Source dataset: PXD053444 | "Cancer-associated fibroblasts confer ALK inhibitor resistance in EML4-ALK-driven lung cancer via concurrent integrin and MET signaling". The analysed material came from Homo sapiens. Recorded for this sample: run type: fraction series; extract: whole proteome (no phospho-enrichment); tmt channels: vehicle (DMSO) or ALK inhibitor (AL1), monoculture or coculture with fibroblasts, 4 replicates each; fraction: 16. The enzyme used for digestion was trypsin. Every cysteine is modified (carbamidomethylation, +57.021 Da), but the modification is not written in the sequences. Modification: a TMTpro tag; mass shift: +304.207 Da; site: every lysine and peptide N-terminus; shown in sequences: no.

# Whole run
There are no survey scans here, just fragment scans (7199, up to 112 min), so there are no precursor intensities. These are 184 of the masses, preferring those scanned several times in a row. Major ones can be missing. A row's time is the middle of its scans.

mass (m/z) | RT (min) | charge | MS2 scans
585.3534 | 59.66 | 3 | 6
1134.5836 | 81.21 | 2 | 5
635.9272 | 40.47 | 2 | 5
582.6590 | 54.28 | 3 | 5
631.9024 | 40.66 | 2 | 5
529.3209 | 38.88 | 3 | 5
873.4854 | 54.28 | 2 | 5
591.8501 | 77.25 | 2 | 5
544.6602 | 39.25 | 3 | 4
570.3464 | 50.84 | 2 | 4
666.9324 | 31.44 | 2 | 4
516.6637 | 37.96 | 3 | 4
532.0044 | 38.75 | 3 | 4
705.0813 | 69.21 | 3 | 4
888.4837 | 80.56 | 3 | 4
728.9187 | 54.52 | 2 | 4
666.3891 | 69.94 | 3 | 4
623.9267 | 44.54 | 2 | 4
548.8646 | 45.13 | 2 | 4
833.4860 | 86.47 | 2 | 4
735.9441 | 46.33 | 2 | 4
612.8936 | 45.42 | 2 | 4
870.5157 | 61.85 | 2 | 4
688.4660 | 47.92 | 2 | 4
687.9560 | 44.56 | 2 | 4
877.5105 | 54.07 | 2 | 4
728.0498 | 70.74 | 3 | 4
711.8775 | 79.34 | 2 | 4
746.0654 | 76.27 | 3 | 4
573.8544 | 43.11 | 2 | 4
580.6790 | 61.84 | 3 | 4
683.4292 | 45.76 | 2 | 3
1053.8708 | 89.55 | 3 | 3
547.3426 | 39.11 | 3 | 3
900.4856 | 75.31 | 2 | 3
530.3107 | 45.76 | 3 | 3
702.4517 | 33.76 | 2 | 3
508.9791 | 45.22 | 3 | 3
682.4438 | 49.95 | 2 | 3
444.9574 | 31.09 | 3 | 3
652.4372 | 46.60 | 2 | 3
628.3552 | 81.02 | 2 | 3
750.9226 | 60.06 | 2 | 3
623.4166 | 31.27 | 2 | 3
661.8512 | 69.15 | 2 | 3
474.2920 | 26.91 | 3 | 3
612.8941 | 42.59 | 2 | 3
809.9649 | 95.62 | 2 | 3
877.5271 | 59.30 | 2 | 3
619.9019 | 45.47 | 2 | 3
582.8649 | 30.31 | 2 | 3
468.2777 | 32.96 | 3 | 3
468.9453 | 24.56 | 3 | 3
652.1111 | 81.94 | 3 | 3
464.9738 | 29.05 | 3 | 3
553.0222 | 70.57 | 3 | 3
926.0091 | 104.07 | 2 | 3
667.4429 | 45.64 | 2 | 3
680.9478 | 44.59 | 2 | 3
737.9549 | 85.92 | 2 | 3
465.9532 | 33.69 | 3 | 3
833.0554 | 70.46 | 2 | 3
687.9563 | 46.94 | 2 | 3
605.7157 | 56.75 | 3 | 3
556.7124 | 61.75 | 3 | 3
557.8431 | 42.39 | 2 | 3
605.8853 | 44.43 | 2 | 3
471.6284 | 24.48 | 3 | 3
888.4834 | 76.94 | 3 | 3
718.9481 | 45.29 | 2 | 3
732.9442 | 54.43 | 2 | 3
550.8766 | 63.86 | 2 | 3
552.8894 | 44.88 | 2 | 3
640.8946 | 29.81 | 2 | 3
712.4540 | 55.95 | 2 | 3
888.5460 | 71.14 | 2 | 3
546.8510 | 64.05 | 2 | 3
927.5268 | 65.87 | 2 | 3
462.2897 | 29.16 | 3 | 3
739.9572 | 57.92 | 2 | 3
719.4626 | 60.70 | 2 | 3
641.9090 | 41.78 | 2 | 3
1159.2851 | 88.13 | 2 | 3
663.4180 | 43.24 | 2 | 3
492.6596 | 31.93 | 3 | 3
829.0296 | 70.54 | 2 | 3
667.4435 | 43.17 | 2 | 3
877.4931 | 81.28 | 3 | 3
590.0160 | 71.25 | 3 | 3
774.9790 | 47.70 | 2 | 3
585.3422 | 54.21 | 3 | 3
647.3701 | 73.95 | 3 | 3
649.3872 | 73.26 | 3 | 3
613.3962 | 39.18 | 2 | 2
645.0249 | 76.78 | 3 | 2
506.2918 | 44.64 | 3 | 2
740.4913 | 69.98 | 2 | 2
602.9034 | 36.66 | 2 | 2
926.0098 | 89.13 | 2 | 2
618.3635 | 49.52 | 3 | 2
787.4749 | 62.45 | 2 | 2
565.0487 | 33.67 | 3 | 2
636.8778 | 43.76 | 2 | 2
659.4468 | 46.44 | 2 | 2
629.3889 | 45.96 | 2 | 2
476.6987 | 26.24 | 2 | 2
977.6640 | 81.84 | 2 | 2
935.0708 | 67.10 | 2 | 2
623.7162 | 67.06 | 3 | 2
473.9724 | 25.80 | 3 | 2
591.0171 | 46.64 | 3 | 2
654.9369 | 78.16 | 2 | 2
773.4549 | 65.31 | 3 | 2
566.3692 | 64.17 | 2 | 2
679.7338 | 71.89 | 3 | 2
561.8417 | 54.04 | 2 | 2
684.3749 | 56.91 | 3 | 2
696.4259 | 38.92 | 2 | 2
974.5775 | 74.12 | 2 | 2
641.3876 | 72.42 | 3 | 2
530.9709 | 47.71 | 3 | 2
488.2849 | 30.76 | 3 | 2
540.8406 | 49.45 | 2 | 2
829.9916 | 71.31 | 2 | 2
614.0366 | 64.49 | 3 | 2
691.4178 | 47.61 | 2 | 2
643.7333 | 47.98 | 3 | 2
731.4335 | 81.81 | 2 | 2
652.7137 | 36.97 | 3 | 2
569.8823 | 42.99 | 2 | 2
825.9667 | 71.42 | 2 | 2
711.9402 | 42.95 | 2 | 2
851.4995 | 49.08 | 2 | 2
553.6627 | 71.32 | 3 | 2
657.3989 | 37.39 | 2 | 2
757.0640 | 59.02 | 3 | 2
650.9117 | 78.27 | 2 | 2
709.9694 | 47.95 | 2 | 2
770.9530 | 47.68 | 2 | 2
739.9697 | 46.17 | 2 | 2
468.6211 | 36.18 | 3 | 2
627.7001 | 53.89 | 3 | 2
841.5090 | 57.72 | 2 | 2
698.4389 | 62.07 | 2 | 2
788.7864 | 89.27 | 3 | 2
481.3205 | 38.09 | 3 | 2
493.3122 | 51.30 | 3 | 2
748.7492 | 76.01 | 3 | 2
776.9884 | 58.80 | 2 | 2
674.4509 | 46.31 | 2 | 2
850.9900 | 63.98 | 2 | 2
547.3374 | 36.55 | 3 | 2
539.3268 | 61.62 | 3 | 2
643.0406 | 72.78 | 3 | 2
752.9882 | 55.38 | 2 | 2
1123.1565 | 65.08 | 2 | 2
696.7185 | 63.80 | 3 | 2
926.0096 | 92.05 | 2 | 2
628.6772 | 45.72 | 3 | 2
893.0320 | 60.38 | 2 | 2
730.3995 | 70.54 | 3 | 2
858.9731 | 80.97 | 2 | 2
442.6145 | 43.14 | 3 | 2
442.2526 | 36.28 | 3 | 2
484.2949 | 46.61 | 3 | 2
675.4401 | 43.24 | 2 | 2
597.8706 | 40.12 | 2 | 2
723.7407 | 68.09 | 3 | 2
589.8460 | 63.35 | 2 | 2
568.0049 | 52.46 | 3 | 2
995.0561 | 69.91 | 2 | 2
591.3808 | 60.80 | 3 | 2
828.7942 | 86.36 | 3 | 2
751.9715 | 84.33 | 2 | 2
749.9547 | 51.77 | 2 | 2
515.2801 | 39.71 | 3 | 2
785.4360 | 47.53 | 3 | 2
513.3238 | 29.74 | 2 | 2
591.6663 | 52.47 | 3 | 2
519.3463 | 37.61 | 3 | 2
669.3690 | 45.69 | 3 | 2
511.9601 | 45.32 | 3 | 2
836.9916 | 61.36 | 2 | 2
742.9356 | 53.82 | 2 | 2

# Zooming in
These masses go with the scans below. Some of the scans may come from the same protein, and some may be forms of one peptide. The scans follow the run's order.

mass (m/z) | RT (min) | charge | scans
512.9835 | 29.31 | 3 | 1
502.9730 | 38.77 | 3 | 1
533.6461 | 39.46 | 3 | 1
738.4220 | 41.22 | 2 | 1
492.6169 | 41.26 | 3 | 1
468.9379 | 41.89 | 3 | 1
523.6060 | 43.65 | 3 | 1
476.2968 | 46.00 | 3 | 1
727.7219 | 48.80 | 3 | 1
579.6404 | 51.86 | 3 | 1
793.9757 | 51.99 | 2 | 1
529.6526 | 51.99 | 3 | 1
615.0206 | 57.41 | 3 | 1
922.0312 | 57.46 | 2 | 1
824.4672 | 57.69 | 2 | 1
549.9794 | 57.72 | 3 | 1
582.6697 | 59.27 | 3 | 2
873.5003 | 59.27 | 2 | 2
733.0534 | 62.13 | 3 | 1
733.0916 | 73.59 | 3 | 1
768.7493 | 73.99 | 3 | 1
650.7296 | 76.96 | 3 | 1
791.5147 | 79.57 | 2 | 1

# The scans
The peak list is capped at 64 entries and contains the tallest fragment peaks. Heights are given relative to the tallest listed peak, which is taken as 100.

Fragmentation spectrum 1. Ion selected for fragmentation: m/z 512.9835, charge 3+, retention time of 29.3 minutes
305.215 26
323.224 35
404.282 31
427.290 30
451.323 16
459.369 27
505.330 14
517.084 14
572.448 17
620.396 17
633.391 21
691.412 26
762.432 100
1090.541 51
Proposed peptide: VTQEPRAK
Estimated probability: 85%
Alternatives: another sequence or form, 15%
From: Zinc finger MYND domain-containing protein 11 (ZMYND11, Q15326)
Annotation: y1 = 451.323 | b1 = 404.282 | b2 = 505.330 | b3 = 633.391 | b4 = 762.432 | whole tag = 305.215

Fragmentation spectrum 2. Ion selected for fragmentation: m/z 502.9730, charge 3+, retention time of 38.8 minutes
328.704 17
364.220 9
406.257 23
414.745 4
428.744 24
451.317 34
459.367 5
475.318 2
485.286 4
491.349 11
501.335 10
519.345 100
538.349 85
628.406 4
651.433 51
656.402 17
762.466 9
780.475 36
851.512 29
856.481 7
Proposed peptide: TIHAELSK
Estimated probability: 90%
Alternatives: -
From: Peptidyl-prolyl cis-trans isomerase FKBP8 (FKBP8, Q14318)
Annotation: y1 = 451.317 | y2 = 538.349 | y3 = 651.433 | y4 = 780.475 | y5 = 851.512 | b1 = 406.257 | b2 = 519.345 | b3 = 656.402 | b3++ = 328.704 | b4++ = 364.220 | b5 = 856.481 | b5++ = 428.744 | b6++ = 485.286 | y4-H2O = 762.466 | b2-H2O = 501.335 | a2 = 491.349 | a3 = 628.406

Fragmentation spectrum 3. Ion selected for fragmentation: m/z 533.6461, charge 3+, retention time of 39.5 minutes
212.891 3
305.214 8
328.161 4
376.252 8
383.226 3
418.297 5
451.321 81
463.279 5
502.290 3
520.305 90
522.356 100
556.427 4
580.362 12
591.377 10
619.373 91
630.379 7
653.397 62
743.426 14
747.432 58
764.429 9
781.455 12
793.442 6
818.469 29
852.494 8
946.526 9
Proposed peptide: ASGVQAQMAK
Estimated probability: 99%
Alternatives: -
From: RNA-binding motif, single-stranded-interacting protein 2 (RBMS2, Q15434) (or a close relative)
Annotation: y1 = 451.321 | y2 = 522.356 | y3 = 653.397 | y4 = 781.455 | y5 = 852.494 | b1 = 376.252 | b2 = 463.279 | b3 = 520.305 | b4 = 619.373 | b5 = 747.432 | b6 = 818.469 | b7 = 946.526 | y4-NH3 = 764.429 | b3-H2O = 502.290 | a4 = 591.377 | internal QAQ = 328.161 | whole tag = 305.214

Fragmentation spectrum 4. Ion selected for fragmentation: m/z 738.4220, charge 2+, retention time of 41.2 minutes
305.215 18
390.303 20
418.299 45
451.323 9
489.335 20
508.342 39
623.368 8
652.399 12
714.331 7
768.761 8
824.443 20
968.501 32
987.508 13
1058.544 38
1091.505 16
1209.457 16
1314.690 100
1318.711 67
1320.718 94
Proposed peptide: IAYSNDGK
Estimated probability: 99%
Alternatives: -
From: EGF-like repeat and discoidin I-like domain-containing protein 3 (EDIL3, O43854)
Annotation: y1 = 451.323 | y2 = 508.342 | y3 = 623.368 | y5 = 824.443 | y6 = 987.508 | y7 = 1058.544 | b1 = 418.299 | b2 = 489.335 | b3 = 652.399 | b6 = 968.501 | a1 = 390.303 | whole tag = 305.215

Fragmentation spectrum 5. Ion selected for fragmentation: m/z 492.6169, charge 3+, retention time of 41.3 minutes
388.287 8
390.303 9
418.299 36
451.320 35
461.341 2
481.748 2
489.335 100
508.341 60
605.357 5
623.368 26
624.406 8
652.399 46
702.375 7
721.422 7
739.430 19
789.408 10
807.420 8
Same neutral mass as scan 4, in a different charge state and at about the same time. Shared peaks include that scan's b1, b2, b3, y1, y2 and y3.
Proposed peptide: IAYSNDGK
Estimated probability: 99%
Alternatives: -
From: EGF-like repeat and discoidin I-like domain-containing protein 3 (EDIL3, O43854)
Annotation: y1 = 451.320 | y2 = 508.341 | y3 = 623.368 | b1 = 418.299 | b2 = 489.335 | b3 = 652.399 | b4 = 739.430 | y3-H2O = 605.357 | y5-NH3 = 807.420 | b4-H2O = 721.422 | a1 = 390.303 | a2 = 461.341 | a3 = 624.406

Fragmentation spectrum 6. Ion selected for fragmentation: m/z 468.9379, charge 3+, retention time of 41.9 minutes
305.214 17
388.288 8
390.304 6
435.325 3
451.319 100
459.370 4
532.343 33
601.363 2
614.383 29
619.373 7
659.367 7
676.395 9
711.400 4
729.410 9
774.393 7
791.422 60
Proposed peptide: LNSGDYK
Estimated probability: 99%
Alternatives: -
From: Staphylococcal nuclease domain-containing protein 1 (SND1, Q7KZF4)
Annotation: y1 = 451.319 | y2 = 614.383 | y3 = 729.410 | b2 = 532.343 | b3 = 619.373 | b4 = 676.395 | b5 = 791.422 | y3-H2O = 711.400 | b3-H2O = 601.363 | b4-NH3 = 659.367 | b5-NH3 = 774.393 | a1 = 390.304 | whole tag = 305.214

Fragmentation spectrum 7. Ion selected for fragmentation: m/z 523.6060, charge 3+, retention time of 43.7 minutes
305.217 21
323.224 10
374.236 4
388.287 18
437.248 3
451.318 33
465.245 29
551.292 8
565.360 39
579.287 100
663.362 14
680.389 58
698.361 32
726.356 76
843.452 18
Proposed peptide: CNFYDNK
Estimated probability: 99%
Alternatives: -
From: Lysosomal protective protein (CTSA, P10619)
Annotation: y1 = 451.318 | y2 = 565.360 | y3 = 680.389 | y4 = 843.452 | b1 = 465.245 | b2 = 579.287 | b3 = 726.356 | y3-NH3 = 663.362 | a1 = 437.248 | a2 = 551.292 | a3 = 698.361

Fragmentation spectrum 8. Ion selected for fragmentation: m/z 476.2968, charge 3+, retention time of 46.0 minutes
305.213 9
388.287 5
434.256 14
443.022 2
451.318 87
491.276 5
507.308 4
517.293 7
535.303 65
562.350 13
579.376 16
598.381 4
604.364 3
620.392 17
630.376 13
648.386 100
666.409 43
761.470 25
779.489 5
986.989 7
Proposed peptide: ETILSQK
Estimated probability: 85%
Alternatives: ETLISQK, 15%
From: AT-rich interactive domain-containing protein 5B (ARID5B, Q14865) (or a close relative)
Annotation, assuming the first: y1 = 451.318 | y2 = 579.376 | y3 = 666.409 | y4 = 779.489 | b1 = 434.256 | b2 = 535.303 | b3 = 648.386 | b4 = 761.470 | y2-NH3 = 562.350 | b2-H2O = 517.293 | b3-H2O = 630.376 | a2 = 507.308 | a3 = 620.392 | whole tag = 305.213

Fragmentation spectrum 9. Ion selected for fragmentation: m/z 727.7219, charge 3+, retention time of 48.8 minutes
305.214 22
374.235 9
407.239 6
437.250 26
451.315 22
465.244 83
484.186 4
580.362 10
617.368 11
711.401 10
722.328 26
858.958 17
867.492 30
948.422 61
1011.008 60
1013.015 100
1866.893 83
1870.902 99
Proposed peptide: CPCPEPLRGVMEK
Estimated probability: 99%
Alternatives: -
From: Ubiquitin-conjugating enzyme E2 Z (UBE2Z, Q9H832)
Annotation: y1 = 451.315 | y2 = 580.362 | y3 = 711.401 | y5 = 867.492 | y8++ = 617.368 | y12++ = 858.958 | b1 = 465.244 | b3 = 722.328 | b5 = 948.422 | a1 = 437.250 | internal PCPE = 484.186 | whole tag = 305.214

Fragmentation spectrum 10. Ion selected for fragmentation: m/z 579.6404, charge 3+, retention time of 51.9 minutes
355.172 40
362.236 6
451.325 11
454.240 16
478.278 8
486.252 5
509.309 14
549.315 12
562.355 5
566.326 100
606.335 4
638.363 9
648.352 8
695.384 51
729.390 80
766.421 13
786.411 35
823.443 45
Proposed peptide: GFGYGQGAGALVHAQ
Estimated probability: 99%
Alternatives: -
From: Cysteine and glycine-rich protein 2 (CSRP2, Q16527)
Annotation: y3 = 355.172 | y4 = 454.240 | y6 = 638.363 | y7 = 695.384 | y8 = 766.421 | y9 = 823.443 | b1 = 362.236 | b2 = 509.309 | b3 = 566.326 | b4 = 729.390 | b5 = 786.411

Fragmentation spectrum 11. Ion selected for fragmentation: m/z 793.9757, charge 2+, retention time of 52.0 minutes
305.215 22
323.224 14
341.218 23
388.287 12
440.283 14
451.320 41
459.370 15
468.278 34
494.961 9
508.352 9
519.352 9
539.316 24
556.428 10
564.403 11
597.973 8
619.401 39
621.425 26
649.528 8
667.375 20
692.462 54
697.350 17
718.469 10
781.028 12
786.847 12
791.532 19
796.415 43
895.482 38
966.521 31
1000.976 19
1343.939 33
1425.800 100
Proposed peptide: YAQEVAGLK
Estimated probability: 99%
Alternatives: -
From: CAP-Gly domain-containing linker protein 2 (CLIP2, Q9UDT6)
Annotation: y1 = 451.320 | y2 = 564.403 | y3 = 621.425 | y4 = 692.462 | y5 = 791.532 | b1 = 468.278 | b2 = 539.316 | b3 = 667.375 | b4 = 796.415 | b5 = 895.482 | b6 = 966.521 | a1 = 440.283 | internal VAGL = 341.218 | whole tag = 305.215

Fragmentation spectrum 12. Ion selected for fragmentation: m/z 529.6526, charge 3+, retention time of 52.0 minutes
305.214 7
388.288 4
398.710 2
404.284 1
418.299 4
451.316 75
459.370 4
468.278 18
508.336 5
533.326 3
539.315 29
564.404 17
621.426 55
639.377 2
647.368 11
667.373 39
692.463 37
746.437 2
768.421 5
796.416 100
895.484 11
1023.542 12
The same neutral mass as scan 11, in a different charge state and at about the same time. The peaks in common include that scan's b2, b3, b4, b5, y1, y2, y3 and y4.
Proposed peptide: YAQEVAGLK
Estimated probability: 99%
Alternatives: -
From: CAP-Gly domain-containing linker protein 2 (CLIP2, Q9UDT6)
Annotation: y1 = 451.316 | y2 = 564.404 | y3 = 621.426 | y4 = 692.463 | b1 = 468.278 | b2 = 539.315 | b3 = 667.373 | b4 = 796.416 | b5 = 895.484 | b7 = 1023.542 | a3 = 639.377 | a4 = 768.421 | whole tag = 305.214

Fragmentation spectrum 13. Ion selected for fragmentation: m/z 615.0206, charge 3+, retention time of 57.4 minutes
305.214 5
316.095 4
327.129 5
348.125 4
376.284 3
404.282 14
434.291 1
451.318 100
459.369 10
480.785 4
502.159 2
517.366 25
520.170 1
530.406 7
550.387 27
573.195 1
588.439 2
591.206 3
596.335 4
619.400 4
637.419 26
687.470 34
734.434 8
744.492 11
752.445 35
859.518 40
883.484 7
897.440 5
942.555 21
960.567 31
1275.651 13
Proposed peptide: VLVAGDTMDSVK
Estimated probability: 99%
Alternatives: -
From: AP-2 complex subunit alpha-2 (AP2A2, O94973)
Annotation: y1 = 451.318 | y2 = 550.387 | y3 = 637.419 | y4 = 752.445 | y5 = 883.484 | b1 = 404.282 | b2 = 517.366 | b4 = 687.470 | b5 = 744.492 | b6 = 859.518 | b7 = 960.567 | y1-NH3 = 434.291 | y4-H2O = 734.434 | b7-H2O = 942.555 | b10-H2O = 1275.651 | a1 = 376.284 | a3 = 588.439 | whole tag = 305.214

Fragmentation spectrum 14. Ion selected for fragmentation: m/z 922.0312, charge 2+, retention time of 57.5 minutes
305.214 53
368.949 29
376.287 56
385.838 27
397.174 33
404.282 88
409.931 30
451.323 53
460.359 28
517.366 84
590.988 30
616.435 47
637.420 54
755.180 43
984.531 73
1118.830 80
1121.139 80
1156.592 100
Same neutral mass as scan 13, in a different charge state and at about the same time. Shared peaks include scan 13's b1, b2, y1 and y3.
Proposed peptide: VLVAGDTMDSVK
Estimated probability: 99%
Alternatives: -
From: AP-2 complex subunit alpha-2 (AP2A2, O94973)
Annotation: y1 = 451.323 | y3 = 637.420 | y6 = 984.531 | y8 = 1156.592 | b1 = 404.282 | b2 = 517.366 | b3 = 616.435 | a1 = 376.287 | whole tag = 305.214

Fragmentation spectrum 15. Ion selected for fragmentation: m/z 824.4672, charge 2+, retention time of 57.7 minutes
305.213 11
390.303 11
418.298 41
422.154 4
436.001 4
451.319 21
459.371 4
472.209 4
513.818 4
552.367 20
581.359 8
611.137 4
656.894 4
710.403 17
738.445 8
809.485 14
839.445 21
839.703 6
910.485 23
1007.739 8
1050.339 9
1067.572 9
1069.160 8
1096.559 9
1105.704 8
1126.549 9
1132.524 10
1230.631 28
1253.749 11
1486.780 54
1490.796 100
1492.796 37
Proposed peptide: IYEEAWTK
Estimated probability: 99%
Alternatives: -
From: N-alpha-acetyltransferase 15, NatA auxiliary subunit (NAA15, Q9BXJ9)
Annotation: y1 = 451.319 | y2 = 552.367 | y3 = 738.445 | y4 = 809.485 | y6 = 1067.572 | y7 = 1230.631 | b1 = 418.298 | b2 = 581.359 | b3 = 710.403 | b4 = 839.445 | b5 = 910.485 | b6 = 1096.559 | a1 = 390.303 | internal YEE = 422.154 | whole tag = 305.213

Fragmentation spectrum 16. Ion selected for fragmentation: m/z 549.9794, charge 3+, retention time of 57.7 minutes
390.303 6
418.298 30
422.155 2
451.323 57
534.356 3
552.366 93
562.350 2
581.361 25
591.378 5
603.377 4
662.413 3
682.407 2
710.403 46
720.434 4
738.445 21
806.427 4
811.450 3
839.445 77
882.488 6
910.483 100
The same neutral mass as scan 15, at another charge and at about the same time. Shared peaks include that scan's b1, b2, b3, b4, b5, y1, y2 and y3.
Proposed peptide: IYEEAWTK
Estimated probability: 99%
Alternatives: -
From: N-alpha-acetyltransferase 15, NatA auxiliary subunit (NAA15, Q9BXJ9)
Annotation: y1 = 451.323 | y2 = 552.366 | y3 = 738.445 | b1 = 418.298 | b2 = 581.361 | b3 = 710.403 | b4 = 839.445 | b5 = 910.483 | y2-H2O = 534.356 | y3-H2O = 720.434 | a1 = 390.303 | a3 = 682.407 | a4 = 811.450 | a5 = 882.488 | internal YEE = 422.155

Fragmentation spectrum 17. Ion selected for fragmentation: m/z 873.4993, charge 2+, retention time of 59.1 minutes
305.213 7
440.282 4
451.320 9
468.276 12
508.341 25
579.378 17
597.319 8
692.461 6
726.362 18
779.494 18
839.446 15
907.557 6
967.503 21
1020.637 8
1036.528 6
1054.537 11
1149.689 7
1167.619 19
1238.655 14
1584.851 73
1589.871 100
Proposed peptide: YEELQSLAGK
Estimated probability: 99%
Alternatives: -
From: Keratin, type II cytoskeletal 8 (KRT8, P05787) (or a close relative)
Annotation: y1 = 451.320 | y2 = 508.341 | y3 = 579.378 | y4 = 692.461 | y5 = 779.494 | y6 = 907.557 | y7 = 1020.637 | y8 = 1149.689 | b1 = 468.276 | b2 = 597.319 | b3 = 726.362 | b4 = 839.446 | b5 = 967.503 | b6 = 1054.537 | b7 = 1167.619 | b8 = 1238.655 | b6-H2O = 1036.528 | a1 = 440.282 | whole tag = 305.213

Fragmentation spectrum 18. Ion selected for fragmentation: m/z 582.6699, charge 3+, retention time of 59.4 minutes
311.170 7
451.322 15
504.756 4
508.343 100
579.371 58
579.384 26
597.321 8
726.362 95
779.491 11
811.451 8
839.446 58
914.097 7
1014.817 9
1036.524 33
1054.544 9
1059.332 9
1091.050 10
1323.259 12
The same neutral mass as scan 17, at another charge and at about the same time. Shared peaks include that scan's b2, b3, b4, b6, y1, y2, y3 and y5.
Proposed peptide: YEELQSLAGK
Estimated probability: 98%
Alternatives: -
From: Keratin, type II cytoskeletal 8 (KRT8, P05787) (or a close relative)
Annotation: y1 = 451.322 | y2 = 508.343 | y3 = 579.384 | y5 = 779.491 | b2 = 597.321 | b3 = 726.362 | b4 = 839.446 | b6 = 1054.544 | b6-H2O = 1036.524 | a4 = 811.451

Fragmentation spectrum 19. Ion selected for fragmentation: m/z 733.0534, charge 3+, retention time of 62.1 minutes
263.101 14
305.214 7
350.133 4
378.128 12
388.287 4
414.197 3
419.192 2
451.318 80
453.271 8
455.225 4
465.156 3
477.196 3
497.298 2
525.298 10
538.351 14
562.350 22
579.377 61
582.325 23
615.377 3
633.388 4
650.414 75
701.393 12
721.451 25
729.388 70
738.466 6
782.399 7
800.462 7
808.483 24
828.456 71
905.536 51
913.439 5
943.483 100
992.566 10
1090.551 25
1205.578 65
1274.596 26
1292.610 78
Proposed peptide: GYGFVDFDSPSAAQK
Estimated probability: 99%
Alternatives: -
From: RNA-binding motif, single-stranded-interacting protein 2 (RBMS2, Q15434)
Annotation: y1 = 451.318 | y2 = 579.377 | y3 = 650.414 | y4 = 721.451 | y5 = 808.483 | y6 = 905.536 | y6++ = 453.271 | y7 = 992.566 | b2 = 525.298 | b3 = 582.325 | b4 = 729.388 | b5 = 828.456 | b6 = 943.483 | b7 = 1090.551 | b8 = 1205.578 | b9 = 1292.610 | y2-NH3 = 562.350 | y3-NH3 = 633.388 | b9-H2O = 1274.596 | a2 = 497.298 | a4 = 701.393 | a5 = 800.462 | internal DF = 263.101 | internal FDS = 350.133 | internal DFD = 378.128 | internal GFVD = 419.192 | internal PSAAQ = 455.225 | internal VDFD = 477.196 | whole tag = 305.214

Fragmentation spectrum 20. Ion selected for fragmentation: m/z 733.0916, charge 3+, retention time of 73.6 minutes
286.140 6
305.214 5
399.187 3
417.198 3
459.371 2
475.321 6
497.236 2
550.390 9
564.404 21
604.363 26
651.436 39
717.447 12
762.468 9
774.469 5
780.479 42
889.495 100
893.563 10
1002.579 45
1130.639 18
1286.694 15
Proposed peptide: GIELGDIQSSIESIK
Estimated probability: 99%
Alternatives: -
From: Oxysterol-binding protein-related protein 8 (OSBPL8, Q9BZF1)
Annotation: y2 = 564.404 | y3 = 651.436 | y4 = 780.479 | y5 = 893.563 | b2 = 475.321 | b3 = 604.363 | b4 = 717.447 | b5 = 774.469 | b6 = 889.495 | b7 = 1002.579 | b8 = 1130.639 | y4-H2O = 762.468 | b10-H2O = 1286.694 | internal LGD = 286.140 | internal SSIE = 417.198 | whole tag = 305.214

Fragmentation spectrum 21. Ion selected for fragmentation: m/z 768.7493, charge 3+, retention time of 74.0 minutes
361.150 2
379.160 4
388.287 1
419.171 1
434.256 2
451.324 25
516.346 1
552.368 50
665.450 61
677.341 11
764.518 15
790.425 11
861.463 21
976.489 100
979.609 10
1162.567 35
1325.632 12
Proposed peptide: EENLADWYSQVITK
Estimated probability: 99%
Alternatives: -
From: Bifunctional glutamate/proline--tRNA ligase (EPRS1, P07814)
Annotation: y1 = 451.324 | y2 = 552.368 | y3 = 665.450 | y4 = 764.518 | y6 = 979.609 | b1 = 434.256 | b3 = 677.341 | b4 = 790.425 | b5 = 861.463 | b6 = 976.489 | b7 = 1162.567 | b8 = 1325.632 | internal YSQ-H2O = 361.150 | internal YSQ = 379.160

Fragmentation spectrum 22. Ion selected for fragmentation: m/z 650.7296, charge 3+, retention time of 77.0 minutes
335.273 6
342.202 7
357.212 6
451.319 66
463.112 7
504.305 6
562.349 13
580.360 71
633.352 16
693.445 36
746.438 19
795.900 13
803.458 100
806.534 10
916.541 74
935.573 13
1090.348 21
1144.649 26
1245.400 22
Proposed peptide: AQELGLVELLEK
Estimated probability: 99%
Alternatives: -
From: Ras GTPase-activating-like protein IQGAP3 (IQGAP3, Q86VI3)
Annotation: y1 = 451.319 | y2 = 580.360 | y3 = 693.445 | y4 = 806.534 | y5 = 935.573 | b2 = 504.305 | b3 = 633.352 | b4 = 746.438 | b5 = 803.458 | b6 = 916.541 | b8 = 1144.649 | y2-H2O = 562.349 | internal LVE = 342.202

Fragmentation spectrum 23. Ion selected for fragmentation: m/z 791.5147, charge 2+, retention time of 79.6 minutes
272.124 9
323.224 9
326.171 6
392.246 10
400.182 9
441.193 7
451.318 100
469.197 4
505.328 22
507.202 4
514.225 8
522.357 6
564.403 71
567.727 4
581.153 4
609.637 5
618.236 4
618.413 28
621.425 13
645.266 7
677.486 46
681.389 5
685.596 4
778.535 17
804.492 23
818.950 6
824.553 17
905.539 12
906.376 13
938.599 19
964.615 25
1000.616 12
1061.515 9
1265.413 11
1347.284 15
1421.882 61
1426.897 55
Proposed peptide: SLIWTLLK
Estimated probability: 99%
Alternatives: -
From: Oxysterol-binding protein-related protein 8 (OSBPL8, Q9BZF1)
Annotation: y1 = 451.318 | y2 = 564.403 | y3 = 677.486 | y4 = 778.535 | y5 = 964.615 | b1 = 392.246 | b2 = 505.328 | b3 = 618.413 | b4 = 804.492 | b5 = 905.539 | b6-H2O = 1000.616

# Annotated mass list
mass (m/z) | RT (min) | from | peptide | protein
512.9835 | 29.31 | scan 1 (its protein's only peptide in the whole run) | VTQEPRAK | ZMYND11 (rests on one peptide)
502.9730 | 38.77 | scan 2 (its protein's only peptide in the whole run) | TIHAELSK | FKBP8 (rests on one peptide)
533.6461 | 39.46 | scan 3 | ASGVQAQMAK | RBMS2 (or a close relative)
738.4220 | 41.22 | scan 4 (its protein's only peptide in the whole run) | IAYSNDGK | EDIL3 (rests on one peptide)
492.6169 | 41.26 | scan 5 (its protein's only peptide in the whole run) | IAYSNDGK | EDIL3 (rests on one peptide)
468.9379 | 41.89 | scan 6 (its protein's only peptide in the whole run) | LNSGDYK | SND1 (rests on one peptide)
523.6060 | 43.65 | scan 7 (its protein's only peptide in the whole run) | CNFYDNK | CTSA (rests on one peptide)
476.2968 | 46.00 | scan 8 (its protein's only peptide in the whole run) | ETILSQK | ARID5B (or a close relative) (rests on one peptide)
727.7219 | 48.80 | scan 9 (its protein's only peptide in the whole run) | CPCPEPLRGVMEK | UBE2Z (rests on one peptide)
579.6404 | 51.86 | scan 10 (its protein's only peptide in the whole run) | GFGYGQGAGALVHAQ | CSRP2 (rests on one peptide)
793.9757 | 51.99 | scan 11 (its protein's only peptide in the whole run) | YAQEVAGLK | CLIP2 (rests on one peptide)
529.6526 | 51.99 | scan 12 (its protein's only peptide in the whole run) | YAQEVAGLK | CLIP2 (rests on one peptide)
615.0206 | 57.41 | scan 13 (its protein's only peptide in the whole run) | VLVAGDTMDSVK | AP2A2 (rests on one peptide)
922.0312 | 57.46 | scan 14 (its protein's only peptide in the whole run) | VLVAGDTMDSVK | AP2A2 (rests on one peptide)
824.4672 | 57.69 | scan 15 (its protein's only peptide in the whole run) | IYEEAWTK | NAA15 (rests on one peptide)
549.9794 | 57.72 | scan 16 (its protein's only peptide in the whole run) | IYEEAWTK | NAA15 (rests on one peptide)
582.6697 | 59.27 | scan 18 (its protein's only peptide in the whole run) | YEELQSLAGK | KRT8 (or a close relative) (rests on one peptide)
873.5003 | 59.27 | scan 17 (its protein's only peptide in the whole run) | YEELQSLAGK | KRT8 (or a close relative) (rests on one peptide)
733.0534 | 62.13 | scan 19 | GYGFVDFDSPSAAQK | RBMS2
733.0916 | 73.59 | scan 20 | GIELGDIQSSIESIK | OSBPL8
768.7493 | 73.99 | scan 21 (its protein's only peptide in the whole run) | EENLADWYSQVITK | EPRS1 (rests on one peptide)
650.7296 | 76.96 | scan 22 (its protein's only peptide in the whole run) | AQELGLVELLEK | IQGAP3 (rests on one peptide)
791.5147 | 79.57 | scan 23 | SLIWTLLK | OSBPL8

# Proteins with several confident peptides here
- Scans 3 and 19: 2 peptides of RNA-binding motif, single-stranded-interacting protein 2 (RBMS2, Q15434). These scans cover residues 98-112 and 119-128 of its 407 residues. 1 of the peptides could also come from a close relative.
- Scans 20 and 23: 2 peptides of Oxysterol-binding protein-related protein 8 (OSBPL8, Q9BZF1). These scans cover residues 405-412 and 824-838 of its 889 residues.